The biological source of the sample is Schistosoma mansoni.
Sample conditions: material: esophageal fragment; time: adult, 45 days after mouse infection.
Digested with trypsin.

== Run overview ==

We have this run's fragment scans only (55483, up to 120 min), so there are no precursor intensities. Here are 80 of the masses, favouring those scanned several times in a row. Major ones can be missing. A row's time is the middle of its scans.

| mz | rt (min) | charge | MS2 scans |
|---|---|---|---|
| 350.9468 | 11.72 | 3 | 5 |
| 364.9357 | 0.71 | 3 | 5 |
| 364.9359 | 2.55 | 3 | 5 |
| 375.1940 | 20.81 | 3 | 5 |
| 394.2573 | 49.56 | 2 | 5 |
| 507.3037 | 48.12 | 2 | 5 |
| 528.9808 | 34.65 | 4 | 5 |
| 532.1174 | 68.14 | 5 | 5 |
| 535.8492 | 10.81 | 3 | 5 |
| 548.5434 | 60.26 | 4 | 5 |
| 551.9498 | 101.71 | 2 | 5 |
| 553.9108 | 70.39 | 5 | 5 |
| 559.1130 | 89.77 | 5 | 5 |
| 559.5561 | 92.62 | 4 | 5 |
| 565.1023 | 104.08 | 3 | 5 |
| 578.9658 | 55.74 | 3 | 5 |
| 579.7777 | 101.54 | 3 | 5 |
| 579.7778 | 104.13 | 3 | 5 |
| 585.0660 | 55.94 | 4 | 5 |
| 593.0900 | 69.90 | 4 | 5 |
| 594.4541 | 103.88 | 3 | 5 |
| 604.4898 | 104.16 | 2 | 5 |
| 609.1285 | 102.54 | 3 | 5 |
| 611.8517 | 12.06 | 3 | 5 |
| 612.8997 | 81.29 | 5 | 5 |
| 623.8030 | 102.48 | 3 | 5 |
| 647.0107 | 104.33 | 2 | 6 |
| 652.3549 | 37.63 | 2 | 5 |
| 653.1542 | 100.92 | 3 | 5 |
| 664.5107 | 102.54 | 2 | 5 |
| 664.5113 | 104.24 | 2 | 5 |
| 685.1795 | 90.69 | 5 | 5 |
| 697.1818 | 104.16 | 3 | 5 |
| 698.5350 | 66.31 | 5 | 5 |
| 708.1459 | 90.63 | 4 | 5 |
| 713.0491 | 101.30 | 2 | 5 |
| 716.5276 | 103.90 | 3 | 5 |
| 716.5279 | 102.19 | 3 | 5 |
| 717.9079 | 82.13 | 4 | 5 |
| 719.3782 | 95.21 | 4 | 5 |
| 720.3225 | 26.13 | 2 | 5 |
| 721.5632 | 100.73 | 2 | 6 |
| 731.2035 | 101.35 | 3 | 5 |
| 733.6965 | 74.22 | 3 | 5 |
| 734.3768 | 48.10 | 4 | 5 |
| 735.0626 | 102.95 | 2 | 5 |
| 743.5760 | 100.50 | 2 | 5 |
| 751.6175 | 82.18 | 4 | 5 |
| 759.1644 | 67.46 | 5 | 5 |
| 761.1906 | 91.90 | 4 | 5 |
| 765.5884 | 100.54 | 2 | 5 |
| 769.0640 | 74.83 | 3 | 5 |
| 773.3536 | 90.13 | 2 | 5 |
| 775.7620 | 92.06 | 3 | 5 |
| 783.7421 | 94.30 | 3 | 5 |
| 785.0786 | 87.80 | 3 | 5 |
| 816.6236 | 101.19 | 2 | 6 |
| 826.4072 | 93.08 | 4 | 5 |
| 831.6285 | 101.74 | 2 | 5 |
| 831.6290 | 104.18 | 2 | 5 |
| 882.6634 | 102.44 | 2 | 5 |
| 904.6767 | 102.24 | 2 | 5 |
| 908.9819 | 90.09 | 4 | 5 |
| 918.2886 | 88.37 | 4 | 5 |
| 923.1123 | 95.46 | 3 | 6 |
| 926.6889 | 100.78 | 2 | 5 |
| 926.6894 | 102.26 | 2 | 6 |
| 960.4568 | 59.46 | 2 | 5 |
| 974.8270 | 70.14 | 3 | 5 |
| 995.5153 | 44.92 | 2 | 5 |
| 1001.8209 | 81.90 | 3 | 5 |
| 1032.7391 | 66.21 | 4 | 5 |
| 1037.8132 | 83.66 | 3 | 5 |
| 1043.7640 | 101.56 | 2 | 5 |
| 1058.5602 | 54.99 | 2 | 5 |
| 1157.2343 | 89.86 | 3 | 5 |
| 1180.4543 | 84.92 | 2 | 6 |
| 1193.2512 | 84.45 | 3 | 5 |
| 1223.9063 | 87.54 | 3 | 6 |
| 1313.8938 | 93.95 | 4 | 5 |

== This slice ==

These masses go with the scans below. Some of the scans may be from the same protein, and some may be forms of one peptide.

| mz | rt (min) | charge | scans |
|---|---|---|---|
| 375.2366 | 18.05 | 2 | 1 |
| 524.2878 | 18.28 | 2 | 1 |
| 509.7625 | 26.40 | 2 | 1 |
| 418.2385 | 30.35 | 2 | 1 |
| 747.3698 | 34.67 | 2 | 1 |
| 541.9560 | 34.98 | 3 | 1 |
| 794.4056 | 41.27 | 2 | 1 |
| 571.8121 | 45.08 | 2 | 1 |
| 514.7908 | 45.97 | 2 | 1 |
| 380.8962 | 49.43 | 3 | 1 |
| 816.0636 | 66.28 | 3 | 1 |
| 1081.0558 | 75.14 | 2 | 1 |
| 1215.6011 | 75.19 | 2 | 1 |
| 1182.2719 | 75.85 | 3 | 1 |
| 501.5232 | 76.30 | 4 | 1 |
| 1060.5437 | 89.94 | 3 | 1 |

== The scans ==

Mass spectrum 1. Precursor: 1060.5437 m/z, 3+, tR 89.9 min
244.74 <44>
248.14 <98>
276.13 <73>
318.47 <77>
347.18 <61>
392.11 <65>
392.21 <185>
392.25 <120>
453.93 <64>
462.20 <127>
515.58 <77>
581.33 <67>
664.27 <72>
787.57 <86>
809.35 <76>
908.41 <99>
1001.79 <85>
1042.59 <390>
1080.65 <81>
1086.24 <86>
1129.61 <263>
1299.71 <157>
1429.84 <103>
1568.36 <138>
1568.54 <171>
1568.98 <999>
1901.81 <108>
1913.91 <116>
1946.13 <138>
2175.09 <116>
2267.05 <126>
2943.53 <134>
What each peak is: 1042.59 y9; 1129.61 y10 +S; 1299.71 y12 +GL; 276.13 b2 +[Carbamidomethyl]-AF; 347.18 b3 +A; 462.20 b4 +D; 809.35 b7 +AFE; 908.41 b8 +V; 248.14 a2
ID: [Carbamidomethyl]-AFADAFEVIPYTLAENAGLSPVQTVTELR
Reliability: 35%
Source protein: T-complex protein 1 subunit delta (G4VHD9), if the peptide is right

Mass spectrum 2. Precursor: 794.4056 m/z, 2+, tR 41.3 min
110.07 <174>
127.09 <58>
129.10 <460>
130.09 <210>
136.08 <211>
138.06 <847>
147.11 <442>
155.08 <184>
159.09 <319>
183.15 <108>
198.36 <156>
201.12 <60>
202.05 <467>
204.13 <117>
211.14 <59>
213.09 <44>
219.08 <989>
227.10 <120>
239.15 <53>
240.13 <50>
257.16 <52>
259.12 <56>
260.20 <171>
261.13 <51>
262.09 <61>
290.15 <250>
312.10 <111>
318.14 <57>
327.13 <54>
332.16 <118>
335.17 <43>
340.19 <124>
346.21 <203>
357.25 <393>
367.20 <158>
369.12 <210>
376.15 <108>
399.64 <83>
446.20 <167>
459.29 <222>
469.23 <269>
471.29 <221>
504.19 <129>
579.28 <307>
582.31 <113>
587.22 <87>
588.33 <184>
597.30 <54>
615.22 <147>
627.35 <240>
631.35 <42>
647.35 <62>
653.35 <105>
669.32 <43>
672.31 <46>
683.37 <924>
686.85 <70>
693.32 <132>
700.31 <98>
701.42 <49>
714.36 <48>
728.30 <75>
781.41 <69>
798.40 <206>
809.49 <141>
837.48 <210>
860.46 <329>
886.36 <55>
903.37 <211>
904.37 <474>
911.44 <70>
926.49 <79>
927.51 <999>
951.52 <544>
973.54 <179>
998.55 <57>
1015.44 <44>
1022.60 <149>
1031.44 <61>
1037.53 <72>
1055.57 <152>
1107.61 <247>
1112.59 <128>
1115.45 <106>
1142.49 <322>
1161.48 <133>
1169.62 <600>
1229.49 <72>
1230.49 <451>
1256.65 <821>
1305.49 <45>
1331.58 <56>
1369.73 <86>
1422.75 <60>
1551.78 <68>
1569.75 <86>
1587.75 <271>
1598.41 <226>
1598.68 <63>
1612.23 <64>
What each peak is: 147.11 y1 +K; 346.21 y3 +AQ; 459.29 y4 +I; 588.33 y5 +E; 701.42 y6 +I; 927.51 y8 +PE; 998.55 y9 +A; 1055.57 y10 +G; 1112.59 y11 +G; 1169.62 y12 +G; 1256.65 y13 +S; 1369.73 y14 +I; 219.08 b2 +AM[Oxidation]; 332.16 b3 +I; 129.10 y1-H2O; 130.09 y1-NH3; 257.16 y2-H2O; 155.08 b2-CH4SO; 597.30 b8-CH4SO; 340.19 int. PEI; 469.23 int. PEIE; 582.31 int. PEIEI; 653.35 int. PEIEIA
ID: AM[Oxidation]ISGGGAPEIEIAQK
Reliability: 99%
Source protein: T-complex protein 1 subunit delta (G4VHD9)

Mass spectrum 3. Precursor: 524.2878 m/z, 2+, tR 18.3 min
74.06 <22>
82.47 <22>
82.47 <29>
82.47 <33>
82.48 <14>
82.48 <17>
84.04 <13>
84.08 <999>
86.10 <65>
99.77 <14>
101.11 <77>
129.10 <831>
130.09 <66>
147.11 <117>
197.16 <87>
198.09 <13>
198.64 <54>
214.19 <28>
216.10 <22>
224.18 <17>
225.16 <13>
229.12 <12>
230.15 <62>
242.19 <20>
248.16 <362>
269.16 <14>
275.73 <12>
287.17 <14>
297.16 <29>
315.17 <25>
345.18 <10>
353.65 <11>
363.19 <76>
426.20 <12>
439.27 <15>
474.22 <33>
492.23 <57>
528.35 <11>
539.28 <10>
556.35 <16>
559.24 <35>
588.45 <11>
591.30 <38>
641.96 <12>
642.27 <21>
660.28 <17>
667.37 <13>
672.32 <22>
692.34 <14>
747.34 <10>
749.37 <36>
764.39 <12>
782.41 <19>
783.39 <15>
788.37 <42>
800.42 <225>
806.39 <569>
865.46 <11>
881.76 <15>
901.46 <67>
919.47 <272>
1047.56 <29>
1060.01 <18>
What each peak is: 147.11 y1 +K; 248.16 y2 +T; 363.19 y3 +D; 492.23 y4 +E; 591.30 y5 +V; 692.34 y6 +T; 749.37 y7 +G; 806.39 y8 +G; 919.47 y9 +L; 242.19 b2 +KL; 556.35 b6; 800.42 b8 +ED; 901.46 b9 +T; 129.10 y1-H2O; 130.09 y1-NH3; 230.15 y2-H2O; 345.18 y3-H2O; 474.22 y4-H2O; 788.37 y8-H2O; 224.18 b2-H2O; 225.16 b2-NH3; 439.27 b5-H2O; 667.37 b7-H2O; 782.41 b8-H2O; 783.39 b8-NH3; 101.11 a1; 214.19 a2; 528.35 a6; 198.09 int. GGT-H2O; 216.10 int. GGT; 229.12 int. VE; 315.17 int. GGTV; 74.06 imm(T); 84.04 imm(E-H2O); 84.08 imm(K-NH3); 86.10 imm(L/I)
ID: KLGGTVEDTK
Reliability: 99%
Source protein: T-complex protein 1 subunit delta (G4VHD9)

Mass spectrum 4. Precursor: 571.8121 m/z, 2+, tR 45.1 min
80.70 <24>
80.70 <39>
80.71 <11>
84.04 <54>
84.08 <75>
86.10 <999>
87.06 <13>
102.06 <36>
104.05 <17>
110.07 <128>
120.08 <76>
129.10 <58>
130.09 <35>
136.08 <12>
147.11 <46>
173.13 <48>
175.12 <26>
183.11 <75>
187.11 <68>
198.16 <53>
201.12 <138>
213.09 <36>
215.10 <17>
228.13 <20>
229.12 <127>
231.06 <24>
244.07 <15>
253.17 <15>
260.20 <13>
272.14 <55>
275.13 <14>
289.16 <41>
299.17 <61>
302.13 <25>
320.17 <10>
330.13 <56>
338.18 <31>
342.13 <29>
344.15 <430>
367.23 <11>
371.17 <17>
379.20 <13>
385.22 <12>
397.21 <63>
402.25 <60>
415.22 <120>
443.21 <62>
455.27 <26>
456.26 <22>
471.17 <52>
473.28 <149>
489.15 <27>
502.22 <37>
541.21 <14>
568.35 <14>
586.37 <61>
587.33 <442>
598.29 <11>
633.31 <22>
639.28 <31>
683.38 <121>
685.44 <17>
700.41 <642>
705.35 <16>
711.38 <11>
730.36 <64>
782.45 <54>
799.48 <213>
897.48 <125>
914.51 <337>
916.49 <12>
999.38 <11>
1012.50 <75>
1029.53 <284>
What each peak is: 289.16 y2 +RN; 402.25 y3 +I; 473.28 y4 +A; 587.33 y5 +N; 700.41 y6 +I; 799.48 y7 +V; 914.51 y8 +D; 1029.53 y9 +D; 229.12 b2 +ID; 344.15 b3 +D; 443.21 b4 +V; 272.14 y2-NH3; 385.22 y3-NH3; 455.27 y4-H2O; 456.26 y4-NH3; 683.38 y6-NH3; 782.45 y7-NH3; 897.48 y8-NH3; 1012.50 y9-NH3; 201.12 a2; 415.22 a4; 187.11 int. DV-CO; 215.10 int. DV; 228.13 int. IN; 231.06 int. DD; 299.17 int. INA; 330.13 int. DDV; 86.10 imm(L/I); 87.06 imm(N)
ID: IDDVINAIRN
Reliability: 99%
Source protein: T-complex protein 1 subunit delta (G4VHD9)

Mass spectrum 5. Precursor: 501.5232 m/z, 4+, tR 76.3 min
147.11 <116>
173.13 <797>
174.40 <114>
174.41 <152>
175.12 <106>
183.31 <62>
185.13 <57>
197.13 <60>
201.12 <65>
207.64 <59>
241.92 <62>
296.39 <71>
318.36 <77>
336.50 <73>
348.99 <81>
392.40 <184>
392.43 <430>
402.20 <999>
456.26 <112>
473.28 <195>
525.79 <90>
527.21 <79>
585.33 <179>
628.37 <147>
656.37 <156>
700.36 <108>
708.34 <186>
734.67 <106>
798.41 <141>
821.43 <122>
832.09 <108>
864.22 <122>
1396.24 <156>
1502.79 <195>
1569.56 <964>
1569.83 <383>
What each peak is: 147.11 y1 +K; 708.34 y5; 821.43 y6 +L; 201.12 b2 +SI; 585.33 b5 +LRD; 656.37 b6 +A; 173.13 a2; 628.37 a6; 456.26 int. LRDA
ID: SILRDAVNELALHYFNK
Reliability: 90%
Source protein: T-complex protein 1 subunit delta (G4VHD9)

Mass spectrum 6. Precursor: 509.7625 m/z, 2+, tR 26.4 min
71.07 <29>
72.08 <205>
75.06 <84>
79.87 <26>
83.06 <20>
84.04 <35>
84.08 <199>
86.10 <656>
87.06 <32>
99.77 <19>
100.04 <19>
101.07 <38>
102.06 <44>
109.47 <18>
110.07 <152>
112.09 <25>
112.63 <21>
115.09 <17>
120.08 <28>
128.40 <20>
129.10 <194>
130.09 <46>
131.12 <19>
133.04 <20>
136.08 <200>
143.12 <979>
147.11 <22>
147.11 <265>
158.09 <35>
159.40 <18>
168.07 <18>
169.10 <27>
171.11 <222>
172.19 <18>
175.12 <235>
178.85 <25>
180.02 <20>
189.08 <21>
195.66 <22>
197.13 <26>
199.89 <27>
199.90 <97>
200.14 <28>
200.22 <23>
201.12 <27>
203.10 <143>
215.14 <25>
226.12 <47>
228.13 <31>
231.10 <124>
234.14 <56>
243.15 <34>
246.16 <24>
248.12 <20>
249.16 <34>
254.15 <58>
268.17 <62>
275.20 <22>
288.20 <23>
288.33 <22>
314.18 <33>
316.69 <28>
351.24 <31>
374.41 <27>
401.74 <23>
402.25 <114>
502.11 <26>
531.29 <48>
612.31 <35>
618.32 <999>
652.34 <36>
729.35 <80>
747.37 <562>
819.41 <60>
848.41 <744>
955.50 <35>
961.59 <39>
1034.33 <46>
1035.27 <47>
What each peak is: 175.12 y1 +R; 288.20 y2 +I; 402.25 y3 +N; 531.29 y4 +E; 618.32 y5 +S; 747.37 y6 +E; 848.41 y7 +T; 171.11 b2 +GI; 158.09 y1-NH3; 729.35 y6-H2O; 254.15 b3-H2O; 143.12 a2; 197.13 int. IT-H2O; 200.14 int. NI-CO; 203.10 int. TE-CO; 215.14 int. IT; 228.13 int. NI; 231.10 int. TE; 84.04 imm(E-H2O); 86.10 imm(L/I); 87.06 imm(N); 102.06 imm(E); 112.09 imm(R-NH3)
ID: GITESENIR
Reliability: 99%
Source protein: Uridine 5'-monophosphate synthase (A0A3Q0KFS1)

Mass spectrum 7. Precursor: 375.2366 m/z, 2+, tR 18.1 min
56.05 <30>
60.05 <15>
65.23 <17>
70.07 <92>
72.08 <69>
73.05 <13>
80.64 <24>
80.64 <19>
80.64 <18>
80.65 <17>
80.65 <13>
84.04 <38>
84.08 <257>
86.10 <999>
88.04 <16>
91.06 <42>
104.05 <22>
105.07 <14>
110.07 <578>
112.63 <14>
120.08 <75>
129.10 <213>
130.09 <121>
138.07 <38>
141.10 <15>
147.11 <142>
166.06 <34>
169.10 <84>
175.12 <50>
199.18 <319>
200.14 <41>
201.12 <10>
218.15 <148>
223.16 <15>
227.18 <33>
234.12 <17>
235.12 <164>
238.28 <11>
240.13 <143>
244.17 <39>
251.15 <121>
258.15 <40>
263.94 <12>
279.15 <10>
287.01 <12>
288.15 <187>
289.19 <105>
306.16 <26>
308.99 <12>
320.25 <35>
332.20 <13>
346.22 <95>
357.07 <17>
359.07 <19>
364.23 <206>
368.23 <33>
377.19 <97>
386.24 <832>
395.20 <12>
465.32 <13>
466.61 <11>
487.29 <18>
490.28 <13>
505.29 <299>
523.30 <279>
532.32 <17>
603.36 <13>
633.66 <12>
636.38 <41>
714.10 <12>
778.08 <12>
What each peak is: 147.11 y1 +K; 218.15 y2 +A; 289.19 y3 +A; 386.24 y4 +P; 523.30 y5 +H; 636.38 y6 +L; 227.18 b2 +LL; 364.23 b3 +H; 532.32 b5 +PA; 603.36 b6 +A; 129.10 y1-H2O; 130.09 y1-NH3; 200.14 y2-H2O; 201.12 y2-NH3; 368.23 y4-H2O; 346.22 b3-H2O; 199.18 a2; 141.10 int. PA-CO; 169.10 int. PA; 223.16 int. LH-CO; 235.12 int. HP; 240.13 int. PAA; 251.15 int. LH; 306.16 int. HPA; 377.19 int. HPAA; 70.07 imm(P); 84.08 imm(K-NH3); 86.10 imm(L/I); 110.07 imm(H)
ID: LLHPAAK
Reliability: 99%
Source protein: T-complex protein 1 subunit delta (G4VHD9)

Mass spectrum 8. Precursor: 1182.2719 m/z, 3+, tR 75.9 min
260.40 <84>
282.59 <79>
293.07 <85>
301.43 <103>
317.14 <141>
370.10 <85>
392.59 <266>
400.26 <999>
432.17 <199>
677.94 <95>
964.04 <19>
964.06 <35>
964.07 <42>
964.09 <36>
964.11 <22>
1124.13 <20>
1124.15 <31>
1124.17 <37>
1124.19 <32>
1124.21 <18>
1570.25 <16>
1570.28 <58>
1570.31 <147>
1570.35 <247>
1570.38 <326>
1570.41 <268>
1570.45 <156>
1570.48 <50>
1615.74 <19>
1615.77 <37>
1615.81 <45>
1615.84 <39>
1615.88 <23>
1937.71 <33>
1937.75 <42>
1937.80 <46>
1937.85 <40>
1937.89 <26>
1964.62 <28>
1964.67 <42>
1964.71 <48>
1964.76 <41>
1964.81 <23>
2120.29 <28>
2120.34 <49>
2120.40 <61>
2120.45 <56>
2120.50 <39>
What each peak is: 400.26 y4; 317.14 b3 +TNT; 432.17 b4 +D
ID: TNTDIIGGFVAQHPISGINIC[Carbamidomethyl]SSNISYWVPGVK
Reliability: 45%
Source protein: Uridine 5'-monophosphate synthase (A0A3Q0KFS1), if the peptide is right

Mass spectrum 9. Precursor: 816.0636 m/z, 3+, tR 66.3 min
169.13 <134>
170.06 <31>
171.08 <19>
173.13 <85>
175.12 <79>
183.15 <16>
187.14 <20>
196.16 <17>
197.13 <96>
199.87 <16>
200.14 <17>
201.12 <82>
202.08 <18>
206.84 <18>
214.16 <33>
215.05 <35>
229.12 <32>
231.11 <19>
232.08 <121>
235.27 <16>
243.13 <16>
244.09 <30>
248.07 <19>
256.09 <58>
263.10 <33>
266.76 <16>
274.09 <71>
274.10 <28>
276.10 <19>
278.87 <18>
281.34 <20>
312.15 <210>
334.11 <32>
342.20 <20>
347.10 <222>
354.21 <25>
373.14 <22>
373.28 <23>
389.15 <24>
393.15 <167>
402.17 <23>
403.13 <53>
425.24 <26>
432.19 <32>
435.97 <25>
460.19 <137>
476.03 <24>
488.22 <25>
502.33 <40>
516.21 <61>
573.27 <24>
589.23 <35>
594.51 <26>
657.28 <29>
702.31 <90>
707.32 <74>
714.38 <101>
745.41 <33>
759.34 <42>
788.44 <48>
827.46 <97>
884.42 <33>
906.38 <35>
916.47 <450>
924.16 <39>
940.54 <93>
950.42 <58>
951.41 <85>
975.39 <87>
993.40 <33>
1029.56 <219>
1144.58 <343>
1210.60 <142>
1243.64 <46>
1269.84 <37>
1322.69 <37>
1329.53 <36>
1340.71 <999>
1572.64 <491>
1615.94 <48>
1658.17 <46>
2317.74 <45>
What each peak is: 373.28 y3 +LIK; 187.14 y3++; 502.33 y4 +E; 745.41 y6 +NE; 916.47 y8 +GN; 1029.56 y9 +L; 1144.58 y10 +D; 1243.64 y11 +V; 1340.71 y12 +P; 232.08 b2 +AC[Carbamidomethyl]; 347.10 b3 +D; 460.19 b4 +I; 573.27 b5 +L; 702.31 b6 +E; 759.34 b7 +G; 906.38 b8 +M[Oxidation]; 993.40 b9 +S; 1322.69 y12-H2O; 975.39 b9-H2O; 432.19 a4; 173.13 int. SI-CO; 197.13 int. PV; 201.12 int. SI; 229.12 int. DI; 243.13 int. LE; 244.09 int. NE; 312.15 int. PVD; 334.11 int. EGM[Oxidation]; 342.20 int. DIL; 373.14 int. NEE; 389.15 int. C[Carbamidomethyl]DI; 425.24 int. IPVD
ID: AC[Carbamidomethyl]DILEGM[Oxidation]SIPVDLGNNEELIK
Reliability: 99%
Source protein: T-complex protein 1 subunit delta (G4VHD9)

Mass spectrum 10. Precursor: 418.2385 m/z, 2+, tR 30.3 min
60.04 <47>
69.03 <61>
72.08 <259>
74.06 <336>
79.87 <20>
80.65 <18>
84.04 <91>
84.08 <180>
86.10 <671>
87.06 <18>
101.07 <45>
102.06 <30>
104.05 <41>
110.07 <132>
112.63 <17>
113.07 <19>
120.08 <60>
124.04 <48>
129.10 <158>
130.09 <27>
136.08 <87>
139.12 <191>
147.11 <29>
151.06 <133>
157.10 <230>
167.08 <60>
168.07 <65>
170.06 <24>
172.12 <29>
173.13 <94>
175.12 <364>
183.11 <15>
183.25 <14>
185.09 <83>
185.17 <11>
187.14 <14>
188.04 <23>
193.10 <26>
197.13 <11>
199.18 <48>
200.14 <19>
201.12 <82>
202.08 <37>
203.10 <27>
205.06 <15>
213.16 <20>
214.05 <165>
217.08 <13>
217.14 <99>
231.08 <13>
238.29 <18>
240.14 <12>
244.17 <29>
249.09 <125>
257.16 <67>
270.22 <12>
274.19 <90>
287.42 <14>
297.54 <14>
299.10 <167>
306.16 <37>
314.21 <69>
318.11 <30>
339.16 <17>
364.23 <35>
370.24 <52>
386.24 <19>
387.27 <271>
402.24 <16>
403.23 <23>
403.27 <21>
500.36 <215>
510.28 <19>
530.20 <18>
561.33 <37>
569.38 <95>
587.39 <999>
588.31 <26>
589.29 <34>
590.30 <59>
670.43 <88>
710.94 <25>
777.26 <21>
What each peak is: 175.12 y1 +R; 274.19 y2 +V; 387.27 y3 +L; 500.36 y4 +I; 587.39 y5 +S; 249.09 b2 +TM[Oxidation]; 257.16 y2-NH3; 370.24 y3-NH3; 569.38 y5-H2O; 670.43 y6-CH4SO; 185.09 b2-CH4SO; 231.08 b2-H2O; 318.11 b3-H2O; 74.06 a1; 386.24 prec-CH4SO++; 173.13 int. SI-CO; 183.11 int. SI-H2O; 185.17 int. LV-CO; 201.12 int. SI; 213.16 int. LV; 314.21 int. SIL; 60.04 imm(S); 72.08 imm(V); 86.10 imm(L/I); 104.05 imm(M)
ID: TM[Oxidation]SILVR
Reliability: 99%
Source protein: T-complex protein 1 subunit delta (G4VHD9)

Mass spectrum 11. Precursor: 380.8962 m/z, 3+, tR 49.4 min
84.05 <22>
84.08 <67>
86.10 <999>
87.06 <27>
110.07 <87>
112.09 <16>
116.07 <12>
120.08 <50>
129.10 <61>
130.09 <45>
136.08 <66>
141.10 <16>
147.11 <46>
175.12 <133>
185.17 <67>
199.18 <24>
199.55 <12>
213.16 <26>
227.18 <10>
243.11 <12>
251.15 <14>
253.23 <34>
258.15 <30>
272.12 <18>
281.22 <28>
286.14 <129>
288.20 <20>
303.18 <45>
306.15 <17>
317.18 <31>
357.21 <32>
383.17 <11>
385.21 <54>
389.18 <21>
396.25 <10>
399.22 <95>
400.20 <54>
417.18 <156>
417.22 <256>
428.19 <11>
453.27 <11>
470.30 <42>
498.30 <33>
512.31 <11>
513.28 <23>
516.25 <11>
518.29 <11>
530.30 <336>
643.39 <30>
What each peak is: 175.12 y1 +R; 303.18 y2 +Q; 417.22 y3 +N; 530.30 y4 +L; 643.39 y5 +I; 213.16 b2 +LV; 385.21 b4 +DG; 498.30 b5 +L; 400.20 y3-NH3; 513.28 y4-NH3; 185.17 a2; 357.21 a4; 470.30 a5; 199.18 int. LI-CO; 227.18 int. LI; 243.11 int. NQ; 272.12 int. VDG; 286.14 int. DGL; 399.22 int. DGLI; 84.05 imm(Q-NH3); 86.10 imm(L/I); 87.06 imm(N); 112.09 imm(R-NH3)
ID: LVDGLILNQR
Reliability: 99%
Source protein: T-complex protein 1 subunit delta (G4VHD9)

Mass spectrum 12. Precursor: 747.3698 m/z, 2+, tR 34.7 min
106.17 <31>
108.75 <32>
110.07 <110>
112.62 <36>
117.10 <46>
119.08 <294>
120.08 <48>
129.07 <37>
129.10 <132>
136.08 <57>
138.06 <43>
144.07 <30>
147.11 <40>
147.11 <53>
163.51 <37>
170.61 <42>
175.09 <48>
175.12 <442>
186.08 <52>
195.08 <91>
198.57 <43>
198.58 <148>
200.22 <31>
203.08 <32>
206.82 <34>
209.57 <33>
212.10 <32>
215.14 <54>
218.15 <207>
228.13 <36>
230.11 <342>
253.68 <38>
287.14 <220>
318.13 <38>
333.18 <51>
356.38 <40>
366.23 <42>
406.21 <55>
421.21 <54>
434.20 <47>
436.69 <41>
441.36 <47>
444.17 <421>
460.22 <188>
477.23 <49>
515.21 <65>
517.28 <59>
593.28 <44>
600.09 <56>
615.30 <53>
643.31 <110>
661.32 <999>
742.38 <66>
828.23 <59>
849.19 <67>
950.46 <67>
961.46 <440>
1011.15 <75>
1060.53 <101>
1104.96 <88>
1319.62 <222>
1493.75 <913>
What each peak is: 147.11 y1 +K; 218.15 y2 +A; 333.18 y3 +N[Deamidated]; 477.23 y5 +GS; 661.32 y7 +PS; 961.46 y10 +SNV; 1060.53 y11 +V; 230.11 b2 +TQ; 287.14 b3 +G; 434.20 b4 +F; 129.10 y1-H2O; 643.31 y7-H2O; 742.38 y8-H2O; 212.10 b2-H2O; 406.21 a4; 444.17 int. PSGSN[Deamidated]; 515.21 int. PSGSN[Deamidated]A; 120.08 imm(F)
ID: TQGFVSNVPSGSN[Deamidated]AK
Reliability: 90%
Source protein: T-complex protein 1 subunit delta (G4VHD9)

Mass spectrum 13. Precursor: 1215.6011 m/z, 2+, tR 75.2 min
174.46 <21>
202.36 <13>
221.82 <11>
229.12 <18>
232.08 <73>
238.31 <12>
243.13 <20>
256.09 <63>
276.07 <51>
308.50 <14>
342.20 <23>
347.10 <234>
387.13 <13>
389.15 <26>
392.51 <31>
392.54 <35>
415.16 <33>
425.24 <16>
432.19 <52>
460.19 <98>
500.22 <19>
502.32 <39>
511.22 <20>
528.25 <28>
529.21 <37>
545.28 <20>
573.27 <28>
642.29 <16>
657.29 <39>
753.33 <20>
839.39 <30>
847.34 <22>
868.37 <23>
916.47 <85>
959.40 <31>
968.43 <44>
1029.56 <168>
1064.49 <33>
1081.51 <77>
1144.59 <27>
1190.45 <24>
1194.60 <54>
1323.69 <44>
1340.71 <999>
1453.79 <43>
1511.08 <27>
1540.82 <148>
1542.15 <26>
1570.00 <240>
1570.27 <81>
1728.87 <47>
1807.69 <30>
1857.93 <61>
Compared with scan 9, the neutral mass is about 15.98 Da lighter. Shared peaks include scan 9's b3, b4, b5, y4, y8, y9, y10 and y12.
What each peak is: 502.32 y4; 916.47 y8; 1029.56 y9 +L; 1144.59 y10 +D; 1340.71 y12 +PV; 1453.79 y13 +I; 1540.82 y14 +S; 1728.87 y16 +GM; 1857.93 y17 +E; 232.08 b2 +AC[Carbamidomethyl]; 347.10 b3 +D; 460.19 b4 +I; 573.27 b5 +L; 1323.69 y12-NH3; 959.40 b9-H2O; 432.19 a4; 545.28 a5; 229.12 int. DI; 243.13 int. LE; 276.07 int. C[Carbamidomethyl]D; 342.20 int. DIL; 389.15 int. C[Carbamidomethyl]DI; 425.24 int. IPVD
ID: AC[Carbamidomethyl]DILEGMSIPVDLGNNEELIK
Reliability: 99%
Source protein: T-complex protein 1 subunit delta (G4VHD9)

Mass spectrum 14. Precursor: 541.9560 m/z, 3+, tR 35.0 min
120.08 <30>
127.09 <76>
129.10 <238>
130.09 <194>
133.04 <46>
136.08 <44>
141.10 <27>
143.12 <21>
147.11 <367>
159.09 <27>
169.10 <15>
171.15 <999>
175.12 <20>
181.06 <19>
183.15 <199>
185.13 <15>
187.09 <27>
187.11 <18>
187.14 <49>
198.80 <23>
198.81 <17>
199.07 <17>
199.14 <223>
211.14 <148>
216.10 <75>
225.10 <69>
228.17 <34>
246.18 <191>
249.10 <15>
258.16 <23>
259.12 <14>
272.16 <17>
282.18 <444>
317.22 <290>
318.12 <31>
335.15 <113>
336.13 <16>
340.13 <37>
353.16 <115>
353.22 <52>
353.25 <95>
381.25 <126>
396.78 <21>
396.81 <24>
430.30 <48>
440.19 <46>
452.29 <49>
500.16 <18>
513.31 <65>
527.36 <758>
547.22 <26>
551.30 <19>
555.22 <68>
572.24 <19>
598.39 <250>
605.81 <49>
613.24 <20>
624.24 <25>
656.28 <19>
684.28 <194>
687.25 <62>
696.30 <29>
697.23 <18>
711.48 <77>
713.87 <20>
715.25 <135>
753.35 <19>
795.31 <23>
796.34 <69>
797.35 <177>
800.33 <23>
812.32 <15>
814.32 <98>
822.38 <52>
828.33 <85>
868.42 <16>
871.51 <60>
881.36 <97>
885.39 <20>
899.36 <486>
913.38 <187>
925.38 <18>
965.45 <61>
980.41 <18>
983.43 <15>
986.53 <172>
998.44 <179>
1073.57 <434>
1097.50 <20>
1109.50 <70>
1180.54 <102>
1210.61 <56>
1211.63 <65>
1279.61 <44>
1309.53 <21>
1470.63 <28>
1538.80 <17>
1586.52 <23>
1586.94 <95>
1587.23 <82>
What each peak is: 147.11 y1 +K; 246.18 y2 +V; 317.22 y3 +A; 430.30 y4 +I; 527.36 y5 +P; 598.39 y6 +A; 711.48 y7 +L; 871.51 y8 +C[Carbamidomethyl]; 986.53 y9 +D; 1073.57 y10 +S; 605.81 y11++ +H; 199.14 b2 +VV; 551.30 b5 +SQH; 753.35 b7 +SD; 913.38 b8 +C[Carbamidomethyl]; 1097.50 b10 +LA; 129.10 y1-H2O; 130.09 y1-NH3; 228.17 y2-H2O; 171.15 a2; 885.39 a8; 141.10 int. AP-CO; 169.10 int. AP; 183.15 int. PI-CO; 185.13 int. LA; 187.11 int. VS; 211.14 int. PI; 216.10 int. SQ; 225.10 int. HS; 282.18 int. LAP; 335.15 int. SQH-H2O; 340.13 int. HSD; 353.16 int. SQH; 353.22 int. APIA; 381.25 int. PIAV; 440.19 int. SQHS; 500.16 int. HSDC[Carbamidomethyl]; 133.04 imm(C(cam))
ID: VVSQHSDC[Carbamidomethyl]LAPIAVK
Reliability: 99%
Source protein: T-complex protein 1 subunit delta (G4VHD9)

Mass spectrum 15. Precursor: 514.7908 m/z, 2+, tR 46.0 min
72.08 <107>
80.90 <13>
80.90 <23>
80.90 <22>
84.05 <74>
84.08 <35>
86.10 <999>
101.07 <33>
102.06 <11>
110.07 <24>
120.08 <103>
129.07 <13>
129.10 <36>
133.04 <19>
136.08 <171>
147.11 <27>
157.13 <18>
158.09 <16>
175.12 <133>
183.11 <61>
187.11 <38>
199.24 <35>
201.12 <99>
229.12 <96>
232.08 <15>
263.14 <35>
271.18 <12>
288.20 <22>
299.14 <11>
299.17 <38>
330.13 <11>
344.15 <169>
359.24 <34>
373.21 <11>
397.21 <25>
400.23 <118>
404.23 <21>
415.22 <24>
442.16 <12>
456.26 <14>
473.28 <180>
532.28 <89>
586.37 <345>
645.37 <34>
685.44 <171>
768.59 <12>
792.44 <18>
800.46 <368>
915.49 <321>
Against scan 4, the neutral mass is about 114.04 Da lighter. The peaks in common include that scan's b2 and b3. Moved by the same mass: that scan's y2 to 175.12 (y1 here), y3 to 288.20 (y2 here), y4 to 359.24 (y3 here), y5 to 473.28 (y4 here), y6 to 586.37 (y5 here).
What each peak is: 175.12 y1 +R; 288.20 y2 +I; 359.24 y3 +A; 473.28 y4 +N; 586.37 y5 +I; 685.44 y6 +V; 800.46 y7 +D; 915.49 y8 +D; 229.12 b2 +ID; 344.15 b3 +D; 158.09 y1-NH3; 271.18 y2-NH3; 456.26 y4-NH3; 201.12 a2; 299.17 int. INA; 330.13 int. DDV; 72.08 imm(V); 86.10 imm(L/I)
ID: IDDVINAIR
Reliability: 99%
Source protein: T-complex protein 1 subunit delta (G4VHD9)

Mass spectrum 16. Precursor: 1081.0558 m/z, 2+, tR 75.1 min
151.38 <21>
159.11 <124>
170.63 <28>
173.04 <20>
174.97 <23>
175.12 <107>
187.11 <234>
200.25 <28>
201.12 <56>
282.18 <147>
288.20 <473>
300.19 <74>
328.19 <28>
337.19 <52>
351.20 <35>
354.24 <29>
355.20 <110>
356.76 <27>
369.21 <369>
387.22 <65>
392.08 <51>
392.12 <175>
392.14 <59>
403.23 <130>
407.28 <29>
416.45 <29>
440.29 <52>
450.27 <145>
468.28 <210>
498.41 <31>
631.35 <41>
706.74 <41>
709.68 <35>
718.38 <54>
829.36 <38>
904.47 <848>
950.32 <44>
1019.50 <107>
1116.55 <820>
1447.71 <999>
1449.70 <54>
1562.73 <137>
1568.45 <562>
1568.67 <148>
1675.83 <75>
What each peak is: 175.12 y1 +R; 288.20 y2 +I; 403.23 y3 +D; 718.38 y6 +SLD; 904.47 y8 +SV; 1019.50 y9 +N[Deamidated]; 1116.55 y10 +P; 1447.71 y13 +PAY; 1562.73 y14 +D; 1675.83 y15 +I; 187.11 b2 +SV; 300.19 b3 +L; 387.22 b4 +S; 282.18 b3-H2O; 369.21 b4-H2O; 468.28 b5-H2O; 159.11 a2; 201.12 int. LS; 328.19 int. VID
ID: SVLSVIDPAYPN[Deamidated]SVSLDDIR
Reliability: 99%
Source protein: T-complex protein 1 subunit delta (G4VHD9)

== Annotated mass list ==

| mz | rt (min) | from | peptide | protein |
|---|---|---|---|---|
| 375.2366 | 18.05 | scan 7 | LLHPAAK | T-complex protein 1 subunit delta (G4VHD9) |
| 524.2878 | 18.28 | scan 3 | KLGGTVEDTK | T-complex protein 1 subunit delta (G4VHD9) |
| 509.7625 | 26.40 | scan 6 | GITESENIR | Uridine 5'-monophosphate synthase (A0A3Q0KFS1) |
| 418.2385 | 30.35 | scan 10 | TM[Oxidation]SILVR | T-complex protein 1 subunit delta (G4VHD9) |
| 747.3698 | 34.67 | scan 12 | TQGFVSNVPSGSN[Deamidated]AK | T-complex protein 1 subunit delta (G4VHD9) |
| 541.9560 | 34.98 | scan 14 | VVSQHSDC[Carbamidomethyl]LAPIAVK | T-complex protein 1 subunit delta (G4VHD9) |
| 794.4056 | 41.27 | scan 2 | AM[Oxidation]ISGGGAPEIEIAQK | T-complex protein 1 subunit delta (G4VHD9) |
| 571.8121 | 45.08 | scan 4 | IDDVINAIRN | T-complex protein 1 subunit delta (G4VHD9) |
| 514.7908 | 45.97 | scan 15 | IDDVINAIR | T-complex protein 1 subunit delta (G4VHD9) |
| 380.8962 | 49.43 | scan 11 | LVDGLILNQR | T-complex protein 1 subunit delta (G4VHD9) |
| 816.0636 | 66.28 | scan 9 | AC[Carbamidomethyl]DILEGM[Oxidation]SIPVDLGNNEELIK | T-complex protein 1 subunit delta (G4VHD9) |
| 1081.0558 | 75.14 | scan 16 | SVLSVIDPAYPN[Deamidated]SVSLDDIR | T-complex protein 1 subunit delta (G4VHD9) |
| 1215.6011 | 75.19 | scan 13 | AC[Carbamidomethyl]DILEGMSIPVDLGNNEELIK | T-complex protein 1 subunit delta (G4VHD9) |
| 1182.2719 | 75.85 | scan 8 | TNTDIIGGFVAQHPISGINIC[Carbamidomethyl]SSNISYWVPGVK (only a guess) | Uridine 5'-monophosphate synthase (A0A3Q0KFS1), if the peptide is right |
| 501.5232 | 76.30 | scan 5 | SILRDAVNELALHYFNK | T-complex protein 1 subunit delta (G4VHD9) |
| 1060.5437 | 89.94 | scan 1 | [Carbamidomethyl]-AFADAFEVIPYTLAENAGLSPVQTVTELR (only a guess) | T-complex protein 1 subunit delta (G4VHD9), if the peptide is right |

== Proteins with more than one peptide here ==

- Scans 2, 3, 4, 5, 7, 9, 10, 11, 12, 13, 14, 15 and 16: 12 peptides of T-complex protein 1 subunit delta (G4VHD9). These scans cover residues 2-16, 81-87, 142-163, 173-207, 211-230, 302-318, 382-388, 417-432 and 529-538 of its 538 residues. Scan 1 may belong here too.